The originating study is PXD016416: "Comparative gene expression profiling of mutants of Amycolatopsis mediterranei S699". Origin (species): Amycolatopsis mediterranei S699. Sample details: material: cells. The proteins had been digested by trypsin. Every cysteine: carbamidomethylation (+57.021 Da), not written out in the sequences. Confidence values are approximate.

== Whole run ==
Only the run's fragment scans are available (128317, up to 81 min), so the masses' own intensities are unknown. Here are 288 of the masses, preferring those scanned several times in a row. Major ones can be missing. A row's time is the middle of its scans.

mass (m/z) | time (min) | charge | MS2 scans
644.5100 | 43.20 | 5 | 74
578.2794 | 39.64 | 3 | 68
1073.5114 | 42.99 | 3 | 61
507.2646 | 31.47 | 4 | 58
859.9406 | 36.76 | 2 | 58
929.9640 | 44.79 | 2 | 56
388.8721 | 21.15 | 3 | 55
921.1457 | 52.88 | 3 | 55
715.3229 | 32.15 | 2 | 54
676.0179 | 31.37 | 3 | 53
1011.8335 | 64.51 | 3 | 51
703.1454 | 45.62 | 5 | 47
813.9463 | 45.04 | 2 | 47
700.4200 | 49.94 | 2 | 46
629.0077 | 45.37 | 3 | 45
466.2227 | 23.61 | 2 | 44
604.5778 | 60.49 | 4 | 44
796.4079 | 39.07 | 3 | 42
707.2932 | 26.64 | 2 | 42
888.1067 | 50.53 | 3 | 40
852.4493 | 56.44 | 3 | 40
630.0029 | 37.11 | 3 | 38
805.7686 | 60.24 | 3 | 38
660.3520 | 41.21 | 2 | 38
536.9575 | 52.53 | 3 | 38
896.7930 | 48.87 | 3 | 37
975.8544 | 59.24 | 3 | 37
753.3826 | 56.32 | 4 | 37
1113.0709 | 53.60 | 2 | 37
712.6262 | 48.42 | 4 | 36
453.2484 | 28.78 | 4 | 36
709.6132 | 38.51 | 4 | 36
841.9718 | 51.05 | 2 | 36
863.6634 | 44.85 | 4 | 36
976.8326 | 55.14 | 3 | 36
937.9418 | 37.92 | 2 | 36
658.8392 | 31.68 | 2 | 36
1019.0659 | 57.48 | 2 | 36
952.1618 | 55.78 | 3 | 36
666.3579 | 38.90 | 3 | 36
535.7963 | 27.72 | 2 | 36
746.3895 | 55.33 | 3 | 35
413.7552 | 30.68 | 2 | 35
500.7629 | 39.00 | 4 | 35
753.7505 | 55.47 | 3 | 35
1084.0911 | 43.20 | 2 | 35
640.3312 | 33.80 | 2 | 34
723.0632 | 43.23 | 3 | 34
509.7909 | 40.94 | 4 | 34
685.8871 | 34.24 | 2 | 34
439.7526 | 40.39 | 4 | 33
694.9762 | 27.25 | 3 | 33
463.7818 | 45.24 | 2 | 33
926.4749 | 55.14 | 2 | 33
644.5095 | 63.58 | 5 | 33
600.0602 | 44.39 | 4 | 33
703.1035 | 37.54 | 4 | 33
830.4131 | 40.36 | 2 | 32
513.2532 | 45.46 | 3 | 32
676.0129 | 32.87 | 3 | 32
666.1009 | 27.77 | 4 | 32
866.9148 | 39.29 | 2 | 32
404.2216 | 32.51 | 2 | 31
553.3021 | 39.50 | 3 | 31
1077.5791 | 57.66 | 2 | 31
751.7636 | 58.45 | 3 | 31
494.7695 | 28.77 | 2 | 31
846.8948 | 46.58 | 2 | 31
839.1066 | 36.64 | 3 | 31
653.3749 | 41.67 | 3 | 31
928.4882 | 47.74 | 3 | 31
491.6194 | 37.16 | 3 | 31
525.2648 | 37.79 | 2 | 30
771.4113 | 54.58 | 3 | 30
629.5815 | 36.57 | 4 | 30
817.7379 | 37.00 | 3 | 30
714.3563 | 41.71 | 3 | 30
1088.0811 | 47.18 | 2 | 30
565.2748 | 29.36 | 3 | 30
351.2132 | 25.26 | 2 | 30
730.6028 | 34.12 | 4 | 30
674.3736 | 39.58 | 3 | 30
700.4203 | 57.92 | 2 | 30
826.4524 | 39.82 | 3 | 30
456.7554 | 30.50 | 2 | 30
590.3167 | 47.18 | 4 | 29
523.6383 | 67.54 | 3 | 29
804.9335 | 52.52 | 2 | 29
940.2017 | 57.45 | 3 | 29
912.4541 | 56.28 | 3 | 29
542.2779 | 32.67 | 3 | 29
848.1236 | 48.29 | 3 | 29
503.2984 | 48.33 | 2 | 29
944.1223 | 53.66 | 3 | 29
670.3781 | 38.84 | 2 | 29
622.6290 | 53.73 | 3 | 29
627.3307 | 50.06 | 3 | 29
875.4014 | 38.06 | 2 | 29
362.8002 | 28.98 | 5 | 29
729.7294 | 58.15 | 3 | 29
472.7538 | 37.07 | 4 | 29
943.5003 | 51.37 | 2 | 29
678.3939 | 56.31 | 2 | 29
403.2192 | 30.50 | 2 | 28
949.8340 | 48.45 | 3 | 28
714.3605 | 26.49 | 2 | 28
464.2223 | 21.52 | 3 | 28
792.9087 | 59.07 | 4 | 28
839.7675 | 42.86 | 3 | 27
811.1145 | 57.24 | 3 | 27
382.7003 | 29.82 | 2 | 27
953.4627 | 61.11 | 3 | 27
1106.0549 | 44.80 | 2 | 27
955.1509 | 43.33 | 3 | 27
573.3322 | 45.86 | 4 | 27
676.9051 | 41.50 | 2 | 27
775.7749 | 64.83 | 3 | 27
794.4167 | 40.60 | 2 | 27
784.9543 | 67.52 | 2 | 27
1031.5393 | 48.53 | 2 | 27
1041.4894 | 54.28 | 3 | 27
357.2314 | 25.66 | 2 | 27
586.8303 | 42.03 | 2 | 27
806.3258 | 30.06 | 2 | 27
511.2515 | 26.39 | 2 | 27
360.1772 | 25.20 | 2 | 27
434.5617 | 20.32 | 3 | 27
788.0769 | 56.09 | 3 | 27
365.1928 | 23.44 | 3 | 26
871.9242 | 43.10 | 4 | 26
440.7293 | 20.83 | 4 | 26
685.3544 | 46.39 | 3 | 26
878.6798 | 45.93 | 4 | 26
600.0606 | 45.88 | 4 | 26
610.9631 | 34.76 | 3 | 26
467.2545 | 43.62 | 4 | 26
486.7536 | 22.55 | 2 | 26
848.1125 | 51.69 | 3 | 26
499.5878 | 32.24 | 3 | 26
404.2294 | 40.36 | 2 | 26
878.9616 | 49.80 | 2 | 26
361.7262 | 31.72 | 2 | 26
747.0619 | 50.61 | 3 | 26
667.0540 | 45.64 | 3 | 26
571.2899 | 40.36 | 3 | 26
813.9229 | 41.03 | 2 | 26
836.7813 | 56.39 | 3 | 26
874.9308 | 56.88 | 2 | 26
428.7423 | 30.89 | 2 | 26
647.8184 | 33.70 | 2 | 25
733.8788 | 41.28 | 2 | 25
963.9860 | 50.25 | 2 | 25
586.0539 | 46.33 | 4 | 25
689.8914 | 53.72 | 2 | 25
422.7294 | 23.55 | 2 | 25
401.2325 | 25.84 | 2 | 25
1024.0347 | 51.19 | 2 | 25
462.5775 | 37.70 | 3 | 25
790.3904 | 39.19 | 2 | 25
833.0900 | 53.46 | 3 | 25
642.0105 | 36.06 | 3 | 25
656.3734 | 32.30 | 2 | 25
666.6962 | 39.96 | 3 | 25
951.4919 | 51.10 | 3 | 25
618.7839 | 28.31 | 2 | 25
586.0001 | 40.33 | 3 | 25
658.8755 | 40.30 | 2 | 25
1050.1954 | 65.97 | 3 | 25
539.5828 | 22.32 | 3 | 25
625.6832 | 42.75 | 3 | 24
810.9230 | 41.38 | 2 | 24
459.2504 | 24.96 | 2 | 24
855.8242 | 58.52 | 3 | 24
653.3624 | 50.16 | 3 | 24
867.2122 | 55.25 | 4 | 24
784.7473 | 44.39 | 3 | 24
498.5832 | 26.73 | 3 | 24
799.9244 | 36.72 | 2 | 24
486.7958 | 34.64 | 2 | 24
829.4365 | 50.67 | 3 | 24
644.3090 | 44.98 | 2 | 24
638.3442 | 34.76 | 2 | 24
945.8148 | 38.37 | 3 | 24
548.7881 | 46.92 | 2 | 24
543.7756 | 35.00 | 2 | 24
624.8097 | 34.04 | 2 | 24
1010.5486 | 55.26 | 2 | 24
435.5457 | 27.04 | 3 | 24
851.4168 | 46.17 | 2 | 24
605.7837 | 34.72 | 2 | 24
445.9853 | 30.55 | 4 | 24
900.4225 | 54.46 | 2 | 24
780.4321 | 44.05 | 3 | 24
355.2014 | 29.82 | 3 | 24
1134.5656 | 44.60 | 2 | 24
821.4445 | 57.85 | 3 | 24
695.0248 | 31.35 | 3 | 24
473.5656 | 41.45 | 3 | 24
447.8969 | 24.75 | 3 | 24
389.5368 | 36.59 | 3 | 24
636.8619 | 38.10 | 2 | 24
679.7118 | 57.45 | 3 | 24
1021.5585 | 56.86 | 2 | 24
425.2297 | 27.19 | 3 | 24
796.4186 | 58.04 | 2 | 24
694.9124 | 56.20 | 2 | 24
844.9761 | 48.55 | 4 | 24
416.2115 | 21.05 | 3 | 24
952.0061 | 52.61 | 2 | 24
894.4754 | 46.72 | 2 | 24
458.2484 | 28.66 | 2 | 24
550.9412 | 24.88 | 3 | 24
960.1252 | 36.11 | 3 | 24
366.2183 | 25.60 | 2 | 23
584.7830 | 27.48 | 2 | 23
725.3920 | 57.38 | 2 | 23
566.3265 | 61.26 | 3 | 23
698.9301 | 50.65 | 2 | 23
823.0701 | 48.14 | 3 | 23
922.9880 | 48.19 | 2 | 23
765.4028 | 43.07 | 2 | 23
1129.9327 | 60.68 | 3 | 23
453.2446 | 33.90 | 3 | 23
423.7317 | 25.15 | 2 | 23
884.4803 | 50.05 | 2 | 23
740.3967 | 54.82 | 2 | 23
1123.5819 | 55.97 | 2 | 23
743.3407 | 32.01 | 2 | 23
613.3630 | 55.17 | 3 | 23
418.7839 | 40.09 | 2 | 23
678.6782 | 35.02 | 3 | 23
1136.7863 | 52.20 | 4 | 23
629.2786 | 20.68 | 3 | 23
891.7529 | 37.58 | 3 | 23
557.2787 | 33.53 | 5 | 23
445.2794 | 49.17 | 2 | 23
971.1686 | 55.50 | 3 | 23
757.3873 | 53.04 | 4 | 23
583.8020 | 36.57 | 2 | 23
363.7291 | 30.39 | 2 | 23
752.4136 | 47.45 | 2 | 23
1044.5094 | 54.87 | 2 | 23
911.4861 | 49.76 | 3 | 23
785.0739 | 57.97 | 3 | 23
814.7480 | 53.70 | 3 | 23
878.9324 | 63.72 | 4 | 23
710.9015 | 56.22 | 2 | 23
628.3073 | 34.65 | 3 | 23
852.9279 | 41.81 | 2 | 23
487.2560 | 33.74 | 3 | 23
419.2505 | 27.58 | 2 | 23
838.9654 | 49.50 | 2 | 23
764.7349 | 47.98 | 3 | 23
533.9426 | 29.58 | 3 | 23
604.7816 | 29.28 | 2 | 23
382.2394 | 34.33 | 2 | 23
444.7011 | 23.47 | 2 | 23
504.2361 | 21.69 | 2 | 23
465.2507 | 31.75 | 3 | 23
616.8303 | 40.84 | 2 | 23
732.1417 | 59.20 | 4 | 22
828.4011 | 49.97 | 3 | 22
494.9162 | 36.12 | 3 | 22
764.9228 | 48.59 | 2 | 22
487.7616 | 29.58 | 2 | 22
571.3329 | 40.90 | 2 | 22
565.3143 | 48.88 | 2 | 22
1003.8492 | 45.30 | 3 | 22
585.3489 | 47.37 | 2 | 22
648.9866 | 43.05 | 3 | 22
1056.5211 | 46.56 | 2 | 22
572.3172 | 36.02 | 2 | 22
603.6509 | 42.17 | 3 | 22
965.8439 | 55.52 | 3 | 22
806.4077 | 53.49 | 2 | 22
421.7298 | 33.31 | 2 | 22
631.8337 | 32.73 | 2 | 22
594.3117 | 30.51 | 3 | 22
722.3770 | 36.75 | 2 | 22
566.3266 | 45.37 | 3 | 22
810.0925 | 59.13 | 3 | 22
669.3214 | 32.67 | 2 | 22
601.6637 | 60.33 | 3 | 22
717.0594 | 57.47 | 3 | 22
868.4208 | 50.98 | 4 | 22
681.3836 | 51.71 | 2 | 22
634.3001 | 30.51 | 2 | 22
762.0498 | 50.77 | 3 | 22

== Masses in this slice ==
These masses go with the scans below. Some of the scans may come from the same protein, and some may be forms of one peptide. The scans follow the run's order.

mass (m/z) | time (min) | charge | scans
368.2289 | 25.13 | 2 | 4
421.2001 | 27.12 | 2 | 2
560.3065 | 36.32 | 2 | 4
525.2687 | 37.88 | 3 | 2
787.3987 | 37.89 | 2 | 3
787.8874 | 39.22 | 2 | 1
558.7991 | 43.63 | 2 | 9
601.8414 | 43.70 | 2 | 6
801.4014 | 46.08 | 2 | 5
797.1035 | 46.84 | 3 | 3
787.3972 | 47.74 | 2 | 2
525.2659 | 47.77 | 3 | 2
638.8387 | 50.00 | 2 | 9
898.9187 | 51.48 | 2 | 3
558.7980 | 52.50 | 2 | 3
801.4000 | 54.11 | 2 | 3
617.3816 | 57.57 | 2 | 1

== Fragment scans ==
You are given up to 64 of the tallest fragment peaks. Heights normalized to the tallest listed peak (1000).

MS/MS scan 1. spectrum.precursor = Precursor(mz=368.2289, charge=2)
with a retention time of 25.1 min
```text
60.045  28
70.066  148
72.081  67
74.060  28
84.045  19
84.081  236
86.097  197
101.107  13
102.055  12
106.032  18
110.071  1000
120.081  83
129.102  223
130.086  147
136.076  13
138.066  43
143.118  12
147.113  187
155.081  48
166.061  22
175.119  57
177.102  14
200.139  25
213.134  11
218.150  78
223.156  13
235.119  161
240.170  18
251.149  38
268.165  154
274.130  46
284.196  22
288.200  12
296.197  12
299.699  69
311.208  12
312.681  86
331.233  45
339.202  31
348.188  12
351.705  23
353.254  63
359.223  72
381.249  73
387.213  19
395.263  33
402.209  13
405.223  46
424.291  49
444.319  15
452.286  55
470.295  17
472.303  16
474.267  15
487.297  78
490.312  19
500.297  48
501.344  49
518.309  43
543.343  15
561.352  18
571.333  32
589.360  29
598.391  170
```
Rank 1: HPGLLAK
Confidence: 99%
Assigned peaks: 147.113 y1+; 218.150 y2+; 331.233 y3+; 444.319 y4+; 501.344 y5+; 598.391 y6+; 299.699 y6++; 235.119 b2+; 405.223 b4+; 518.309 b5+; 129.102 y1-H2O+; 130.086 y1-NH3+; 200.139 y2-H2O+; 274.130 b3-H2O+; 387.213 b4-H2O+; 500.297 b5-H2O+; 571.333 b6-H2O+; 490.312 a5+; 359.223 p-H2O++; 155.081 internal PG; 268.165 internal PGL; 284.196 internal GLL; 381.249 internal PGLL; 452.286 internal PGLLA; 70.066 Imm-P; 84.081 Imm-K-NH3; 86.097 Imm-L/I; 101.107 Imm-K; 110.071 Imm-H

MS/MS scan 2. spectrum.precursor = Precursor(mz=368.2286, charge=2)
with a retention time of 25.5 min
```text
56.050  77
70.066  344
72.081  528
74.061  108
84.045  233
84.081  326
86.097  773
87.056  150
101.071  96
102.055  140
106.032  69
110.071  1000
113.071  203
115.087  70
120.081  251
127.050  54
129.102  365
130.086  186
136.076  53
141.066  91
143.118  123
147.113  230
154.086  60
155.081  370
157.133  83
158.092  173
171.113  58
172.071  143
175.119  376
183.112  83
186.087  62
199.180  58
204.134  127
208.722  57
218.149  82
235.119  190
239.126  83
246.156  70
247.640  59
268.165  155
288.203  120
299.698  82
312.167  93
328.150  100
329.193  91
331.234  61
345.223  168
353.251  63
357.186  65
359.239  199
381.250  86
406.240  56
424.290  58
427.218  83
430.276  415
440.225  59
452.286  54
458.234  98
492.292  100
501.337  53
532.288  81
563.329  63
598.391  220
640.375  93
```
The same precursor as scan 1 and at about the same time. Recurring here: scan 1's b2+, y1+, y2+, y3+, y5+, y6+ and y6++.
Rank 1: HPGLLAK
Confidence: 99%
Assigned peaks: 147.113 y1+; 218.149 y2+; 331.234 y3+; 501.337 y5+; 598.391 y6+; 299.698 y6++; 235.119 b2+; 129.102 y1-H2O+; 130.086 y1-NH3+; 268.165 internal PGL; 381.250 internal PGLL; 452.286 internal PGLLA; 70.066 Imm-P; 84.081 Imm-K-NH3; 86.097 Imm-L/I; 110.071 Imm-H

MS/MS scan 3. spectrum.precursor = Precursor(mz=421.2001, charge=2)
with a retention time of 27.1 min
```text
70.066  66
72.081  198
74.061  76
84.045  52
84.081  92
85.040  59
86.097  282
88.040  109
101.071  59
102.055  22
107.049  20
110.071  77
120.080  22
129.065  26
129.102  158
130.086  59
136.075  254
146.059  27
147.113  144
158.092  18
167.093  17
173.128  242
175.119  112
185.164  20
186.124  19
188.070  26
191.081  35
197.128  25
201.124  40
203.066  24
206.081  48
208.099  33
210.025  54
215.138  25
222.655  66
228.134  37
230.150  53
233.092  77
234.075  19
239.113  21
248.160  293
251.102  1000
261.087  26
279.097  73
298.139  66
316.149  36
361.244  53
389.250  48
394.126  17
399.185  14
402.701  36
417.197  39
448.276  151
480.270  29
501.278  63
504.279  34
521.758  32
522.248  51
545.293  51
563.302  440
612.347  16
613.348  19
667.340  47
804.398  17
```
Rank 1: DYDSITK
Confidence: 99%
Assigned peaks: 147.113 y1+; 248.160 y2+; 361.244 y3+; 448.276 y4+; 563.302 y5+; 279.097 b2+; 394.126 b3+; 129.102 y1-H2O+; 130.086 y1-NH3+; 230.150 y2-H2O+; 545.293 y5-H2O+; 261.087 b2-H2O+; 88.040 a1+; 251.102 a2+; 197.128 internal IT-H2O; 203.066 internal DS; 215.138 internal IT; 298.139 internal DSI-H2O; 316.149 internal DSI; 417.197 internal DSIT; 74.061 Imm-T; 84.081 Imm-K-NH3; 86.097 Imm-L/I; 136.075 Imm-Y
Another precursor seems to contribute: TVQQHYDLTR, charge 3, m/z 420.88; its peaks: 175.119 y1+; 201.124 b2+; 389.250 y3+; 504.279 y4+; 667.340 y5+; 804.398 y6+

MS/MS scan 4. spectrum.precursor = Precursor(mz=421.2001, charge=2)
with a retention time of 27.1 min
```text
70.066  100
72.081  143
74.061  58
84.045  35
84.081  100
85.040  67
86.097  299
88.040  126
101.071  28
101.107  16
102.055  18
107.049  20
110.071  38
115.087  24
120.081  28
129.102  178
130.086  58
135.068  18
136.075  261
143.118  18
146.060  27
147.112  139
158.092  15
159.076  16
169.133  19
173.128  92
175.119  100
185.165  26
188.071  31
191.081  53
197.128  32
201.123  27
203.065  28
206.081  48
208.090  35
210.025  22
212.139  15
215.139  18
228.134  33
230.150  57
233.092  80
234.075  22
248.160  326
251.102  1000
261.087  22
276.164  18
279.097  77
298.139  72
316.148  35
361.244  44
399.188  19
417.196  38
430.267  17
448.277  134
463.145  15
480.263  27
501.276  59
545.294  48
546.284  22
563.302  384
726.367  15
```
Same precursor as scan 3 and at about the same time. Shared peaks include that scan's b2+, y1+, y2+, y3+, y4+ and y5+.
Rank 1: DYDSITK
Confidence: 99%
Assigned peaks: 147.112 y1+; 248.160 y2+; 361.244 y3+; 448.277 y4+; 563.302 y5+; 726.367 y6+; 279.097 b2+; 129.102 y1-H2O+; 130.086 y1-NH3+; 230.150 y2-H2O+; 430.267 y4-H2O+; 545.294 y5-H2O+; 261.087 b2-H2O+; 463.145 b4-H2O+; 88.040 a1+; 251.102 a2+; 173.128 internal SI-CO; 197.128 internal IT-H2O; 201.123 internal SI; 203.065 internal DS; 215.139 internal IT; 298.139 internal DSI-H2O; 316.148 internal DSI; 417.196 internal DSIT; 74.061 Imm-T; 84.081 Imm-K-NH3; 86.097 Imm-L/I; 101.107 Imm-K; 136.075 Imm-Y

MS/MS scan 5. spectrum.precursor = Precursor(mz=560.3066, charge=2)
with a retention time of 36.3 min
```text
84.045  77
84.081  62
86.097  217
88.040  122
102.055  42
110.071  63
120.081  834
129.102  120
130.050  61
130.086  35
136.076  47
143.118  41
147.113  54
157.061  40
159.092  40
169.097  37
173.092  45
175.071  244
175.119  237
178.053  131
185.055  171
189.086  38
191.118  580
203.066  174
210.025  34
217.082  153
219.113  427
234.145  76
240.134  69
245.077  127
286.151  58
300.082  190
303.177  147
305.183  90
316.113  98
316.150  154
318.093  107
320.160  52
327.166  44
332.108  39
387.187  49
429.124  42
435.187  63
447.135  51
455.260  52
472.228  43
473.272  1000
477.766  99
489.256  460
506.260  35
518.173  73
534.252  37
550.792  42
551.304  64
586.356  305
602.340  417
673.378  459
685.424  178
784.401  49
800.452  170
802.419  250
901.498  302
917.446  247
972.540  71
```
Rank 1: FATDVIPAASK
Confidence: 99%
Assigned peaks: 147.113 y1+; 234.145 y2+; 305.183 y3+; 473.272 y5+; 586.356 y6+; 685.424 y7+; 800.452 y8+; 901.498 y9+; 972.540 y10+; 219.113 b2+; 320.160 b3+; 435.187 b4+; 534.252 b5+; 129.102 y1-H2O+; 130.086 y1-NH3+; 455.260 y5-H2O+; 477.766 y10-H2O++; 191.118 a2+; 506.260 a5+; 551.304 p-H2O++; 169.097 internal PA; 173.092 internal AT; 189.086 internal TD-CO; 217.082 internal TD; 240.134 internal PAA; 316.150 internal TDV; 327.166 internal PAAS; 387.187 internal ATDV; 84.081 Imm-K-NH3; 86.097 Imm-L/I; 88.040 Imm-D; 120.081 Imm-F
Another precursor seems to contribute: DSDEALWQR, charge 2, m/z 560.26; its peaks: 175.119 y1+; 203.066 b2+; 303.177 y2+; 318.093 b3+; 447.135 b4+; 489.256 y3+; 518.173 b5+; 602.340 y4+; 673.378 y5+; 802.419 y6+; 917.446 y7+

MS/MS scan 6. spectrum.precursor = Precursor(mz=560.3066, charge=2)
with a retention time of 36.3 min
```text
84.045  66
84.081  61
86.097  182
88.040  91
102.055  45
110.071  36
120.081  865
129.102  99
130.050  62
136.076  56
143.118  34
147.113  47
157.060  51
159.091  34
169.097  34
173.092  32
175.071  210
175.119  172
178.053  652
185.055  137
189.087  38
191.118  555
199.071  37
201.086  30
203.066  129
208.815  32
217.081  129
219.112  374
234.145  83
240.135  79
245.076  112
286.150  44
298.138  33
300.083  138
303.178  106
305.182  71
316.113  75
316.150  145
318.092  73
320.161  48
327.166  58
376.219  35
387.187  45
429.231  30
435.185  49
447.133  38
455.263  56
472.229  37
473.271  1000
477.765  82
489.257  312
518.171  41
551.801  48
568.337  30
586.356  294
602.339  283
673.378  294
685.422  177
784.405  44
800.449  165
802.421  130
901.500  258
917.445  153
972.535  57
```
Same precursor as scan 5 and at about the same time. The peaks in common include that scan's y2+, y3+, y5+, y6+, y7+, y8+, y9+ and y10+.
Rank 1: FATDVIPAASK
Confidence: 99%
Assigned peaks: 147.113 y1+; 234.145 y2+; 305.182 y3+; 376.219 y4+; 473.271 y5+; 586.356 y6+; 685.422 y7+; 800.449 y8+; 901.500 y9+; 972.535 y10+; 219.112 b2+; 320.161 b3+; 435.185 b4+; 129.102 y1-H2O+; 455.263 y5-H2O+; 477.765 y10-H2O++; 191.118 a2+; 169.097 internal PA; 173.092 internal AT; 189.087 internal TD-CO; 199.071 internal TD-H2O; 217.081 internal TD; 240.135 internal PAA; 298.138 internal TDV-H2O; 316.150 internal TDV; 327.166 internal PAAS; 387.187 internal ATDV; 429.231 internal TDVI; 84.081 Imm-K-NH3; 86.097 Imm-L/I; 88.040 Imm-D; 120.081 Imm-F
Another precursor seems to contribute: DSDEALWQR, charge 2, m/z 560.26; its peaks: 175.119 y1+; 203.066 b2+; 303.178 y2+; 318.092 b3+; 447.133 b4+; 489.257 y3+; 518.171 b5+; 602.339 y4+; 673.378 y5+; 802.421 y6+; 917.445 y7+

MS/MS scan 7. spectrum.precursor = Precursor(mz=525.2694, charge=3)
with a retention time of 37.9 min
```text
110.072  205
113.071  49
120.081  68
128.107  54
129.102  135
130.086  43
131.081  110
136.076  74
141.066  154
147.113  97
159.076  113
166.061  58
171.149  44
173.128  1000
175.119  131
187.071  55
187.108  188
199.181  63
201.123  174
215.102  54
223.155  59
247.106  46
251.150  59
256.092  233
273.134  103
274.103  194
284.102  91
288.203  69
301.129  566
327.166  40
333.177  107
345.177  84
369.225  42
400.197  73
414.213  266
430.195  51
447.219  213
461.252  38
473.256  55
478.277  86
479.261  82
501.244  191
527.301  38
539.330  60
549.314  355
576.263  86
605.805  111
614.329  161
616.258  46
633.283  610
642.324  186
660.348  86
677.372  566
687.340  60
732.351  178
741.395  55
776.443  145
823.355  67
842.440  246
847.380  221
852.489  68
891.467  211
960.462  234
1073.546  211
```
Rank 1: TVYHILDVGENGEK
Confidence: 99%
Assigned peaks: 147.113 y1+; 333.177 y3+; 447.219 y4+; 576.263 y5+; 633.283 y6+; 732.351 y7+; 847.380 y8+; 960.462 y9+; 1073.546 y10+; 605.805 y11++; 687.340 y12++; 201.123 b2+; 501.244 b4+; 614.329 b5+; 842.440 b7+; 129.102 y1-H2O+; 130.086 y1-NH3+; 430.195 y4-NH3+; 616.258 y6-NH3+; 173.128 a2+; 159.076 internal GE-CO; 187.071 internal GE; 187.108 internal DV-CO; 215.102 internal DV; 223.155 internal HI-CO; 251.150 internal HI; 273.134 internal YH-CO; 301.129 internal YH; 400.197 internal VYH; 414.213 internal YHI; 479.261 internal HILD; 110.072 Imm-H; 136.076 Imm-Y

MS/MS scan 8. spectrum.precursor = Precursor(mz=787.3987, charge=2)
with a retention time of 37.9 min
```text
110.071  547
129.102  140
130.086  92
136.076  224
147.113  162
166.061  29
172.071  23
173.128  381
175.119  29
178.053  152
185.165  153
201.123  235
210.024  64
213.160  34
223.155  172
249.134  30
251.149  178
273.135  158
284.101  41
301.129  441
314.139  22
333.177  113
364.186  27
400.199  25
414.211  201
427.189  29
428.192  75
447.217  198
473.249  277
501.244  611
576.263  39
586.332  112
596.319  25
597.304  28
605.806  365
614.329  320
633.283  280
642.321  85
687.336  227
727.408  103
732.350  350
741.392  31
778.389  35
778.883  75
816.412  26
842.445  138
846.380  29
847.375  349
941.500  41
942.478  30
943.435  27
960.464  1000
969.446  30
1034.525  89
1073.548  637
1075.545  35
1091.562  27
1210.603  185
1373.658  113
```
Same neutral mass as scan 7, in a different charge state and at about the same time. The peaks in common include scan 7's y5+, y6+, y7+, y8+, y9+, y10+, y11++ and y12++.
Rank 1: TVYHILDVGENGEK
Confidence: 99%
Assigned peaks: 147.113 y1+; 333.177 y3+; 447.217 y4+; 576.263 y5+; 633.283 y6+; 732.350 y7+; 847.375 y8+; 960.464 y9+; 1073.548 y10+; 1210.603 y11+; 605.806 y11++; 1373.658 y12+; 687.336 y12++; 201.123 b2+; 364.186 b3+; 501.244 b4+; 614.329 b5+; 727.408 b6+; 842.445 b7+; 941.500 b8+; 129.102 y1-H2O+; 130.086 y1-NH3+; 943.435 y9-NH3+; 596.319 b5-H2O+; 173.128 a2+; 473.249 a4+; 586.332 a5+; 778.389 p-H2O++; 778.883 p-NH3++; 172.071 internal NG; 223.155 internal HI-CO; 251.149 internal HI; 273.135 internal YH-CO; 301.129 internal YH; 400.199 internal VYH; 414.211 internal YHI; 110.071 Imm-H; 136.076 Imm-Y

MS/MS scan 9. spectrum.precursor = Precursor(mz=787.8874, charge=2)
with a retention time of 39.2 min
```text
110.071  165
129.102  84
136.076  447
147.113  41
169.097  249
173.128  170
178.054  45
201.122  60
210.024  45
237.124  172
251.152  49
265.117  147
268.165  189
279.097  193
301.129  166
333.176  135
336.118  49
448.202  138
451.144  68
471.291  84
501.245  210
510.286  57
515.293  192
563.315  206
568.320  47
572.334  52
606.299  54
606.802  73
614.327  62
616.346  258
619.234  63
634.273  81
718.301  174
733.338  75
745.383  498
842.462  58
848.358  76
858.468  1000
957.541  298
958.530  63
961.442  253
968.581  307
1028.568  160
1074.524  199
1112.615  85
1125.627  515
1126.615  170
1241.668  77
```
Relative to scan 7, the neutral mass is about 0.97 Da heavier. Shared peaks include that scan's b2+, b4+, b5+, y1+ and y3+. Shifted by that mass: that scan's y4+ to 448.202, y7+ to 733.338, y8+ to 848.358, y9+ to 961.442, y10+ to 1074.524.
Rank 1: TVYHILDVGEN[Deamidated]GEK
Confidence: 99%
Assigned peaks: 147.113 y1+; 333.176 y3+; 448.202 y4+; 634.273 y6+; 733.338 y7+; 848.358 y8+; 961.442 y9+; 1074.524 y10+; 606.299 y11++; 201.122 b2+; 501.245 b4+; 614.327 b5+; 129.102 y1-H2O+; 173.128 a2+; 110.071 Imm-H; 136.076 Imm-Y; 606.802 y11++ isotope

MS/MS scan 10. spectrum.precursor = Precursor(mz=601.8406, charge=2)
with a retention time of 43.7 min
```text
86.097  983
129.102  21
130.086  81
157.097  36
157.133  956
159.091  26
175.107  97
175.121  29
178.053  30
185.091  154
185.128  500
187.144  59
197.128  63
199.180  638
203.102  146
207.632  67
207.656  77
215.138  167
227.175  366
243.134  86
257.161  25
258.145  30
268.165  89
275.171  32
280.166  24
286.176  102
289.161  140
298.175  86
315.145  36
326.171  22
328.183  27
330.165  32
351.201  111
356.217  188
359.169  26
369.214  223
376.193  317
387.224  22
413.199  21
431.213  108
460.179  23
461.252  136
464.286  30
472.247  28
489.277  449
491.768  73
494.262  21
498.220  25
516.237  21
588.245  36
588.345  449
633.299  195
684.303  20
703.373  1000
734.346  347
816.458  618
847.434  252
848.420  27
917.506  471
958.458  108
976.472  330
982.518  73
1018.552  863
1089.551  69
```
Rank 1: AITTLDVLSGGR
Confidence: 99%
Assigned peaks: 175.121 y1+; 289.161 y3+; 376.193 y4+; 489.277 y5+; 588.345 y6+; 703.373 y7+; 816.458 y8+; 917.506 y9+; 1018.552 y10+; 185.128 b2+; 286.176 b3+; 387.224 b4+; 359.169 y4-NH3+; 472.247 y5-NH3+; 268.165 b3-H2O+; 369.214 b4-H2O+; 157.133 a2+; 175.107 internal TT-CO; 185.091 internal TT-H2O; 187.144 internal IT-CO; 197.128 internal IT-H2O; 203.102 internal TT; 215.138 internal IT; 258.145 internal LSG; 330.165 internal TLD; 431.213 internal TTLD; 86.097 Imm-L/I
Another precursor seems to contribute: LLEITGDWQK, charge 2, m/z 601.82; its peaks: 227.175 b2+; 275.171 y2+; 356.217 b3+; 461.252 y3+; 633.299 y5+; 734.346 y6+; 847.434 y7+; 976.472 y8+; 1089.551 y9+

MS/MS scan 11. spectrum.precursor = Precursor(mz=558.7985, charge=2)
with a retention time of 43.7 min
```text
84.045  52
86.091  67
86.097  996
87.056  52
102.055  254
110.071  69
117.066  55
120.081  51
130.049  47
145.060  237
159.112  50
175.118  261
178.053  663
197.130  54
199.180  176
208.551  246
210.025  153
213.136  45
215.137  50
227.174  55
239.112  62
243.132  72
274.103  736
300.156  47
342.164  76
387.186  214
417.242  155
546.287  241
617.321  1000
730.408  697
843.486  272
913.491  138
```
Rank 1: SGELLAELER
Confidence: 99%
Assigned peaks: 175.118 y1+; 417.242 y3+; 546.287 y4+; 617.321 y5+; 730.408 y6+; 843.486 y7+; 145.060 b2+; 274.103 b3+; 387.186 b4+; 300.156 y5-H2O++; 117.066 a2+; 199.180 internal LL-CO; 215.137 internal EL-CO; 227.174 internal LL; 243.132 internal EL; 84.045 Imm-E-H2O; 86.097 Imm-L/I; 102.055 Imm-E

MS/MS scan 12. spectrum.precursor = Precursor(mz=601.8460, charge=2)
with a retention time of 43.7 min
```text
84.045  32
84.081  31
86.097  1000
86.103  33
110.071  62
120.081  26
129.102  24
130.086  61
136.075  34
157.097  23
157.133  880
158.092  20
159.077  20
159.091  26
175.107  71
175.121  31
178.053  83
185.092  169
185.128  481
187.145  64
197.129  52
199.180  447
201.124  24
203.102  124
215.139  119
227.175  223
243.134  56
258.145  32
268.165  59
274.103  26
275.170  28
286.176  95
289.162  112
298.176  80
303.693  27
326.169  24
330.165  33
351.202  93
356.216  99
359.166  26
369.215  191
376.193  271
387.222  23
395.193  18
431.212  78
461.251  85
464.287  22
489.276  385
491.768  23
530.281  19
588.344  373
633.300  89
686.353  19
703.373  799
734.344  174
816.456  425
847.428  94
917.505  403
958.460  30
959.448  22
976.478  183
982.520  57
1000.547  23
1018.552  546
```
The same precursor as scan 10 and at about the same time. Shared peaks include scan 10's y3+, y4+, y5+, y6+, y7+, y8+, y9+ and y10+.
Rank 1: AITTLDVLSGGR
Confidence: 90%
Assigned peaks: 175.121 y1+; 289.162 y3+; 376.193 y4+; 489.276 y5+; 588.344 y6+; 703.373 y7+; 816.456 y8+; 917.505 y9+; 1018.552 y10+; 185.128 b2+; 286.176 b3+; 387.222 b4+; 158.092 y1-NH3+; 359.166 y4-NH3+; 686.353 y7-NH3+; 1000.547 y10-H2O+; 268.165 b3-H2O+; 369.215 b4-H2O+; 157.133 a2+; 175.107 internal TT-CO; 185.092 internal TT-H2O; 187.145 internal IT-CO; 197.129 internal IT-H2O; 201.124 internal LS; 203.102 internal TT; 215.139 internal IT; 258.145 internal LSG; 330.165 internal TLD; 431.212 internal TTLD; 86.097 Imm-L/I
Another precursor seems to contribute: LLEITGDWQK, charge 2, m/z 601.82; its peaks: 227.175 b2+; 275.170 y2+; 356.216 b3+; 461.251 y3+; 633.300 y5+; 734.344 y6+; 847.428 y7+; 976.478 y8+

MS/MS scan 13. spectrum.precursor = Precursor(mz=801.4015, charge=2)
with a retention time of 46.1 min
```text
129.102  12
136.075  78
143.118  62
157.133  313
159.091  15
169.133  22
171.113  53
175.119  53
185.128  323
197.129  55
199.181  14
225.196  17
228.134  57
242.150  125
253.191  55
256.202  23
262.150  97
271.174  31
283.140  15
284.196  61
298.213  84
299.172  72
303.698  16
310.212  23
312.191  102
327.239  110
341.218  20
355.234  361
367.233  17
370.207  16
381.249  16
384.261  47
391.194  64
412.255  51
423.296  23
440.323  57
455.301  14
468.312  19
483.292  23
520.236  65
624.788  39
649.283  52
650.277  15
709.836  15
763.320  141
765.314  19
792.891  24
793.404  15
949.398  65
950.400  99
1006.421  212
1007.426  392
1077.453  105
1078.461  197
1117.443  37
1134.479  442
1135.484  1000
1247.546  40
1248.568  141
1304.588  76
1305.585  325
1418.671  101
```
Rank 1: AILGIGAGWNEEESR
Confidence: 99%
Assigned peaks: 175.119 y1+; 262.150 y2+; 391.194 y3+; 520.236 y4+; 649.283 y5+; 763.320 y6+; 949.398 y7+; 1006.421 y8+; 1077.453 y9+; 1134.479 y10+; 1304.588 y12+; 185.128 b2+; 298.213 b3+; 355.234 b4+; 468.312 b5+; 1117.443 y10-NH3+; 157.133 a2+; 327.239 a4+; 440.323 a5+; 792.891 p-NH3++; 143.118 internal LG-CO; 171.113 internal LG; 228.134 internal GIG; 242.150 internal IGA; 284.196 internal ILG; 299.172 internal GIGA; 341.218 internal LGIG; 159.091 Imm-W

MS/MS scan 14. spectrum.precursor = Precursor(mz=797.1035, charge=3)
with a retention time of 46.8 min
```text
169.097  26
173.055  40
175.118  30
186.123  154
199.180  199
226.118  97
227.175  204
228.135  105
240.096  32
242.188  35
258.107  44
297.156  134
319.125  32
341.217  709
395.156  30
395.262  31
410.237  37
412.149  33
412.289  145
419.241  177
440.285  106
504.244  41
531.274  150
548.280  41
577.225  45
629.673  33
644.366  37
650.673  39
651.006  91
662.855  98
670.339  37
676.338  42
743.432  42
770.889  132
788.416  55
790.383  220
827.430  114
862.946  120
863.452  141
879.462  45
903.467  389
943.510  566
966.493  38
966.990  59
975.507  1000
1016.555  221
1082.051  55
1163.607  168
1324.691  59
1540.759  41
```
Rank 1: LLNVPQALSEPRPPIM[Oxidation]IGGGGEK
Confidence: 90%
Assigned peaks: 504.244 y6+; 1324.691 y13+; 662.855 y13++; 1540.759 y15+; 770.889 y15++; 827.430 y16++; 862.946 y17++; 975.507 y19++; 1082.051 y21++; 227.175 b2+; 341.217 b3+; 440.285 b4+; 943.510 b17++; 966.493 y19-H2O++; 966.990 y19-NH3++; 199.180 a2+; 412.289 a4+; 226.118 internal PQ; 228.135 internal LN; 297.156 internal PQA; 410.237 internal PQAL; 863.452 y17++ isotope
Another precursor seems to contribute: GDEQFILNQEPFR, charge 2, m/z 796.89; its peaks: 173.055 b2+; 175.118 y1+; 419.241 y3+; 548.280 y4+; 577.225 b5+; 676.338 y5+; 790.383 y6+; 903.467 y7+; 1163.607 y9+

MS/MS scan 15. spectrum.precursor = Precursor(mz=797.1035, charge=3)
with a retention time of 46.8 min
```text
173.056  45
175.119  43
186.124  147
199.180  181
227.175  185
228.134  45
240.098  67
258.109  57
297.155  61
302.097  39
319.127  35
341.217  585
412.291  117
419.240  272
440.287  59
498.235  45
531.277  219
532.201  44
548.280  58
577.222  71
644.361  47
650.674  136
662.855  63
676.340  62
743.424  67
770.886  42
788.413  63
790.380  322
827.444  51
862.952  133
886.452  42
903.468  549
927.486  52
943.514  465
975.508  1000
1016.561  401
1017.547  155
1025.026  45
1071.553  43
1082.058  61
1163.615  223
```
Same precursor as scan 14 and at about the same time. Recurring here: scan 14's b4+, b17++, y13++, y15++, y16++, y17++, y19++ and y21++.
Rank 1: LLNVPQALSEPRPPIM[Oxidation]IGGGGEK
Confidence: 90%
Assigned peaks: 1071.553 y11+; 662.855 y13++; 770.886 y15++; 827.444 y16++; 862.952 y17++; 975.508 y19++; 1025.026 y20++; 1082.058 y21++; 227.175 b2+; 341.217 b3+; 440.287 b4+; 943.514 b17++; 199.180 a2+; 412.291 a4+; 228.134 internal LN; 297.155 internal PQA
Another precursor seems to contribute: GDEQFILNQEPFR, charge 2, m/z 796.89; its peaks: 173.056 b2+; 175.119 y1+; 302.097 b3+; 419.240 y3+; 548.280 y4+; 577.222 b5+; 676.340 y5+; 790.380 y6+; 903.468 y7+; 1163.615 y9+

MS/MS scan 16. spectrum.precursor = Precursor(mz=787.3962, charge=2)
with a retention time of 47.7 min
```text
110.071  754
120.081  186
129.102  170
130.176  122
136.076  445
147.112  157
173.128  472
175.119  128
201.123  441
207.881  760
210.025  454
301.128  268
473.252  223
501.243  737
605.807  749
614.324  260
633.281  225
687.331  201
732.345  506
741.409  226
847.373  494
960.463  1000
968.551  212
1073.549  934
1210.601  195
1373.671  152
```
The same precursor as scan 8, but 10 min later. Shared peaks include that scan's y7+, y8+, y9+, y10+, y11+, y11++, y12+ and y12++.
Rank 1: TVYHILDVGENGEK
Confidence: 99%
Assigned peaks: 147.112 y1+; 633.281 y6+; 732.345 y7+; 847.373 y8+; 960.463 y9+; 1073.549 y10+; 1210.601 y11+; 605.807 y11++; 1373.671 y12+; 687.331 y12++; 201.123 b2+; 501.243 b4+; 614.324 b5+; 129.102 y1-H2O+; 173.128 a2+; 473.252 a4+; 301.128 internal YH; 110.071 Imm-H; 136.076 Imm-Y

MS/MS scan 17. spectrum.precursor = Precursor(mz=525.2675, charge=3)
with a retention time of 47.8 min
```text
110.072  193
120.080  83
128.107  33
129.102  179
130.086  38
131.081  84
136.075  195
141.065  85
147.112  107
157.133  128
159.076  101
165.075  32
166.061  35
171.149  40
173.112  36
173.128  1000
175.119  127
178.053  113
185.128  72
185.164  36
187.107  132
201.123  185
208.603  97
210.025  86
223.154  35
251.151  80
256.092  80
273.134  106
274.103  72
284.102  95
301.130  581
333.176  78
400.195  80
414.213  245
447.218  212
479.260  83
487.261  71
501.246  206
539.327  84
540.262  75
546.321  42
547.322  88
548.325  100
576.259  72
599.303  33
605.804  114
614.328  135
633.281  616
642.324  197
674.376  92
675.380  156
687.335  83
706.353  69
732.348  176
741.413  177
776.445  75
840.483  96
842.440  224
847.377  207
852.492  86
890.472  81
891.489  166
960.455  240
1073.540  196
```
Same neutral mass as scan 8, at another charge, but 10 min later. Shared peaks include that scan's y5+, y6+, y7+, y8+, y9+, y10+, y11++ and y12++.
Rank 1: TVYHILDVGENGEK
Confidence: 99%
Assigned peaks: 147.112 y1+; 333.176 y3+; 447.218 y4+; 576.259 y5+; 633.281 y6+; 732.348 y7+; 847.377 y8+; 960.455 y9+; 1073.540 y10+; 605.804 y11++; 687.335 y12++; 201.123 b2+; 501.246 b4+; 614.328 b5+; 842.440 b7+; 129.102 y1-H2O+; 130.086 y1-NH3+; 173.128 a2+; 223.154 internal HI-CO; 251.151 internal HI; 273.134 internal YH-CO; 301.130 internal YH; 400.195 internal VYH; 414.213 internal YHI; 479.260 internal HILD; 110.072 Imm-H; 136.075 Imm-Y

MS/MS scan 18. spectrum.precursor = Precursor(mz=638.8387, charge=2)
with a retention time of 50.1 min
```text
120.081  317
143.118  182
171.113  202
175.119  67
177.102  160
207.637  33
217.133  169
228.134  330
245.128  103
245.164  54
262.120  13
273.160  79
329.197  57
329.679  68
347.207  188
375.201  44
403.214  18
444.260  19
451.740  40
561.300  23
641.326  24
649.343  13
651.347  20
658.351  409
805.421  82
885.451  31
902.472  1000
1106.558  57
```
Rank 1: GLGFPFPSVAER
Confidence: 99%
Assigned peaks: 175.119 y1+; 561.300 y5+; 658.351 y6+; 329.679 y6++; 805.421 y7+; 403.214 y7++; 451.740 y8++; 1106.558 y10+; 171.113 b2+; 228.134 b3+; 375.201 b4+; 902.472 b9+; 641.326 y6-NH3+; 885.451 y8-NH3+; 143.118 a2+; 347.207 a4+; 217.133 internal FP-CO; 245.128 internal FP; 120.081 Imm-F

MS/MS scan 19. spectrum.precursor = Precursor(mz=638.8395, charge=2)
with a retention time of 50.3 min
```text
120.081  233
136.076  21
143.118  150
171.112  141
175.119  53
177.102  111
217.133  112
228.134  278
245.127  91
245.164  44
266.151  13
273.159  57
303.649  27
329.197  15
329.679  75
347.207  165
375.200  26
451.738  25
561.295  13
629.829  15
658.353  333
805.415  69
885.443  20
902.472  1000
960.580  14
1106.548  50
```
The same precursor as scan 18 and at about the same time. The peaks in common include that scan's b9+, y1+, y5+, y6+, y6++, y7+, y8++ and y10+.
Rank 1: GLGFPFPSVAER
Confidence: 99%
Assigned peaks: 175.119 y1+; 561.295 y5+; 658.353 y6+; 329.679 y6++; 805.415 y7+; 451.738 y8++; 1106.548 y10+; 171.112 b2+; 228.134 b3+; 375.200 b4+; 902.472 b9+; 885.443 y8-NH3+; 143.118 a2+; 347.207 a4+; 629.829 p-H2O++; 217.133 internal FP-CO; 245.127 internal FP; 120.081 Imm-F

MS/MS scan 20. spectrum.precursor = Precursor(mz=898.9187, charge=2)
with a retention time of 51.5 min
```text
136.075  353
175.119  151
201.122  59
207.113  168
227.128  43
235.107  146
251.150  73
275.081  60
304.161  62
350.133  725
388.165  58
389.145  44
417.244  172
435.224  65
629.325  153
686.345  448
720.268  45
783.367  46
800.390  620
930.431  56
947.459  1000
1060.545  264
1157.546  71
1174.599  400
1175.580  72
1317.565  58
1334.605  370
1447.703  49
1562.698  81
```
Rank 1: YADLCNLFNGPDLER
Confidence: 99%
Assigned peaks: 175.119 y1+; 304.161 y2+; 417.244 y3+; 629.325 y5+; 686.345 y6+; 800.390 y7+; 947.459 y8+; 1060.545 y9+; 1174.599 y10+; 1334.605 y11+; 1447.703 y12+; 235.107 b2+; 350.133 b3+; 783.367 y7-NH3+; 930.431 y8-NH3+; 1157.546 y10-NH3+; 720.268 b6-NH3+; 207.113 a2+; 275.081 internal CN; 388.165 internal LCN; 136.075 Imm-Y

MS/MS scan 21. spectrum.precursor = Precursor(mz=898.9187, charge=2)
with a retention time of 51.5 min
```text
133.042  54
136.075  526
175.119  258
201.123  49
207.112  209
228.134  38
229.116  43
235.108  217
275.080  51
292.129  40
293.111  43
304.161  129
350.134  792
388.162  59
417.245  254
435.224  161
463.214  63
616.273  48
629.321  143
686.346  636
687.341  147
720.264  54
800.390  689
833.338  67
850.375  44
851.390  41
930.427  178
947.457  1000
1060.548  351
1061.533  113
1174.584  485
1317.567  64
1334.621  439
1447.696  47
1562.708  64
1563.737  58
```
Same precursor as scan 20 and at about the same time. Shared peaks include scan 20's y5+, y6+, y7+, y8+, y9+, y10+, y11+ and y12+.
Rank 1: YADLCNLFNGPDLER
Confidence: 99%
Assigned peaks: 175.119 y1+; 304.161 y2+; 417.245 y3+; 629.321 y5+; 686.346 y6+; 800.390 y7+; 947.457 y8+; 1060.548 y9+; 1174.584 y10+; 1334.621 y11+; 1447.696 y12+; 1562.708 y13+; 235.108 b2+; 350.134 b3+; 463.214 b4+; 850.375 b7+; 930.427 y8-NH3+; 720.264 b6-NH3+; 207.112 a2+; 435.224 a4+; 201.123 internal DL-CO; 228.134 internal NL; 229.116 internal DL; 275.080 internal CN; 388.162 internal LCN; 133.042 Imm-C(cam); 136.075 Imm-Y

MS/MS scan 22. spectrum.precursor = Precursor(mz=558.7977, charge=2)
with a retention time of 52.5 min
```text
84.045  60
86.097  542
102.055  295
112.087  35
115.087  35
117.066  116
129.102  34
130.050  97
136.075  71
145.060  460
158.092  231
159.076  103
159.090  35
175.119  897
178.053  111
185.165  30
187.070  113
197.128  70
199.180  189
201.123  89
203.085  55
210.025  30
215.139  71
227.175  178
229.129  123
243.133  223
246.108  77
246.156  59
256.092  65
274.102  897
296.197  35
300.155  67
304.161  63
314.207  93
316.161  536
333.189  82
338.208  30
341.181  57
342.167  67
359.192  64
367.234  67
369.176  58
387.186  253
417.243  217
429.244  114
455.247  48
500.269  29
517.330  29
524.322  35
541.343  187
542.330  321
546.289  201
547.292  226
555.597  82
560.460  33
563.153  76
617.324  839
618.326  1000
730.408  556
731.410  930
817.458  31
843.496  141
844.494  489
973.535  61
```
The same precursor as scan 11, but 9 min later. Shared peaks include scan 11's b3+, b4+, y1+, y3+, y4+, y5+, y6+ and y7+.
Rank 1: SGELLAELER
Confidence: 99%
Assigned peaks: 175.119 y1+; 304.161 y2+; 417.243 y3+; 546.289 y4+; 617.324 y5+; 730.408 y6+; 843.496 y7+; 145.060 b2+; 274.102 b3+; 387.186 b4+; 500.269 b5+; 158.092 y1-NH3+; 256.092 b3-H2O+; 369.176 b4-H2O+; 117.066 a2+; 246.108 a3+; 359.192 a4+; 159.076 internal GE-CO; 187.070 internal GE; 199.180 internal LL-CO; 215.139 internal EL-CO; 227.175 internal LL; 243.133 internal EL; 300.155 internal GEL; 84.045 Imm-E-H2O; 86.097 Imm-L/I; 102.055 Imm-E; 112.087 Imm-R-NH3

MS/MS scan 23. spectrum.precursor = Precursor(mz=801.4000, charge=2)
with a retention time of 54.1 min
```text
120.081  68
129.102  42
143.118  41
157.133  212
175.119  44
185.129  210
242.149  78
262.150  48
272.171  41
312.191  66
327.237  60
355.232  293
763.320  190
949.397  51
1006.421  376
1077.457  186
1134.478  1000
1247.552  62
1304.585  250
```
The same precursor as scan 13, but 8 min later. Shared peaks include scan 13's y1+, y2+, y6+, y7+, y8+, y9+, y10+ and y12+.
Rank 1: AILGIGAGWNEEESR
Confidence: 99%
Assigned peaks: 175.119 y1+; 262.150 y2+; 763.320 y6+; 949.397 y7+; 1006.421 y8+; 1077.457 y9+; 1134.478 y10+; 1247.552 y11+; 1304.585 y12+; 185.129 b2+; 355.232 b4+; 157.133 a2+; 327.237 a4+; 242.149 internal IGA

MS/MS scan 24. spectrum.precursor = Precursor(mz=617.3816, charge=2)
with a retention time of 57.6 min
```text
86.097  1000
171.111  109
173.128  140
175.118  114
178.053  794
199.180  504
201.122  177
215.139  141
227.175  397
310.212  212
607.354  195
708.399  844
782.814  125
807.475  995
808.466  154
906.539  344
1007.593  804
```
Rank 1: LLTVVTGVLYR
Confidence: 99%
Assigned peaks: 175.118 y1+; 607.354 y5+; 708.399 y6+; 807.475 y7+; 906.539 y8+; 1007.593 y9+; 227.175 b2+; 310.212 b3-H2O+; 199.180 a2+; 173.128 internal TV-CO; 201.122 internal TV; 215.139 internal LT; 86.097 Imm-L/I

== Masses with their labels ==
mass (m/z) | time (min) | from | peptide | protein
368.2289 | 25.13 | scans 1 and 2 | HPGLLAK | Luciferase-like monooxygenase (A0A9R0NR31)
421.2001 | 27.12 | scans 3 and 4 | DYDSITK | Luciferase-like monooxygenase (A0A9R0NR31)
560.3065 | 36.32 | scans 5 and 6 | FATDVIPAASK | Luciferase-like monooxygenase (A0A9R0NR31)
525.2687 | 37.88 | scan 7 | TVYHILDVGENGEK | Luciferase-like monooxygenase (A0A9R0NR31)
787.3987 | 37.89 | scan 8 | TVYHILDVGENGEK | Luciferase-like monooxygenase (A0A9R0NR31)
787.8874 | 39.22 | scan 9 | TVYHILDVGEN[Deamidated]GEK | Luciferase-like monooxygenase (A0A9R0NR31)
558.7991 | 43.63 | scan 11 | SGELLAELER | Luciferase-like monooxygenase (A0A9R0NR31)
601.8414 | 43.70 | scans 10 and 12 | AITTLDVLSGGR | Luciferase-like monooxygenase (A0A9R0NR31)
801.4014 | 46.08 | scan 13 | AILGIGAGWNEEESR | Luciferase-like monooxygenase (A0A9R0NR31)
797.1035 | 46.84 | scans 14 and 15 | LLNVPQALSEPRPPIM[Oxidation]IGGGGEK | Luciferase-like monooxygenase (A0A9R0NR31)
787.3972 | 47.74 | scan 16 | TVYHILDVGENGEK | Luciferase-like monooxygenase (A0A9R0NR31)
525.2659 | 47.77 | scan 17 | TVYHILDVGENGEK | Luciferase-like monooxygenase (A0A9R0NR31)
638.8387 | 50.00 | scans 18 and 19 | GLGFPFPSVAER | Luciferase-like monooxygenase (A0A9R0NR31)
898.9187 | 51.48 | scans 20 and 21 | YADLCNLFNGPDLER | Luciferase-like monooxygenase (A0A9R0NR31)
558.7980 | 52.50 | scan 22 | SGELLAELER | Luciferase-like monooxygenase (A0A9R0NR31)
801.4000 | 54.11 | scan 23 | AILGIGAGWNEEESR | Luciferase-like monooxygenase (A0A9R0NR31)
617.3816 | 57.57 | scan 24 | LLTVVTGVLYR | Luciferase-like monooxygenase (A0A9R0NR31)

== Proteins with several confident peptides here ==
- Scans 1, 2, 3, 4, 5, 6, 7, 8, 9, 10, 11, 12, 13, 14, 15, 16, 17, 18, 19, 20, 21, 22, 23 and 24: 11 peptides of Luciferase-like monooxygenase (RAM_02925, A0A9R0NR31). These scans cover residues 76-132, 164-186, 195-209, 224-254 and 279-289 of its 291 residues.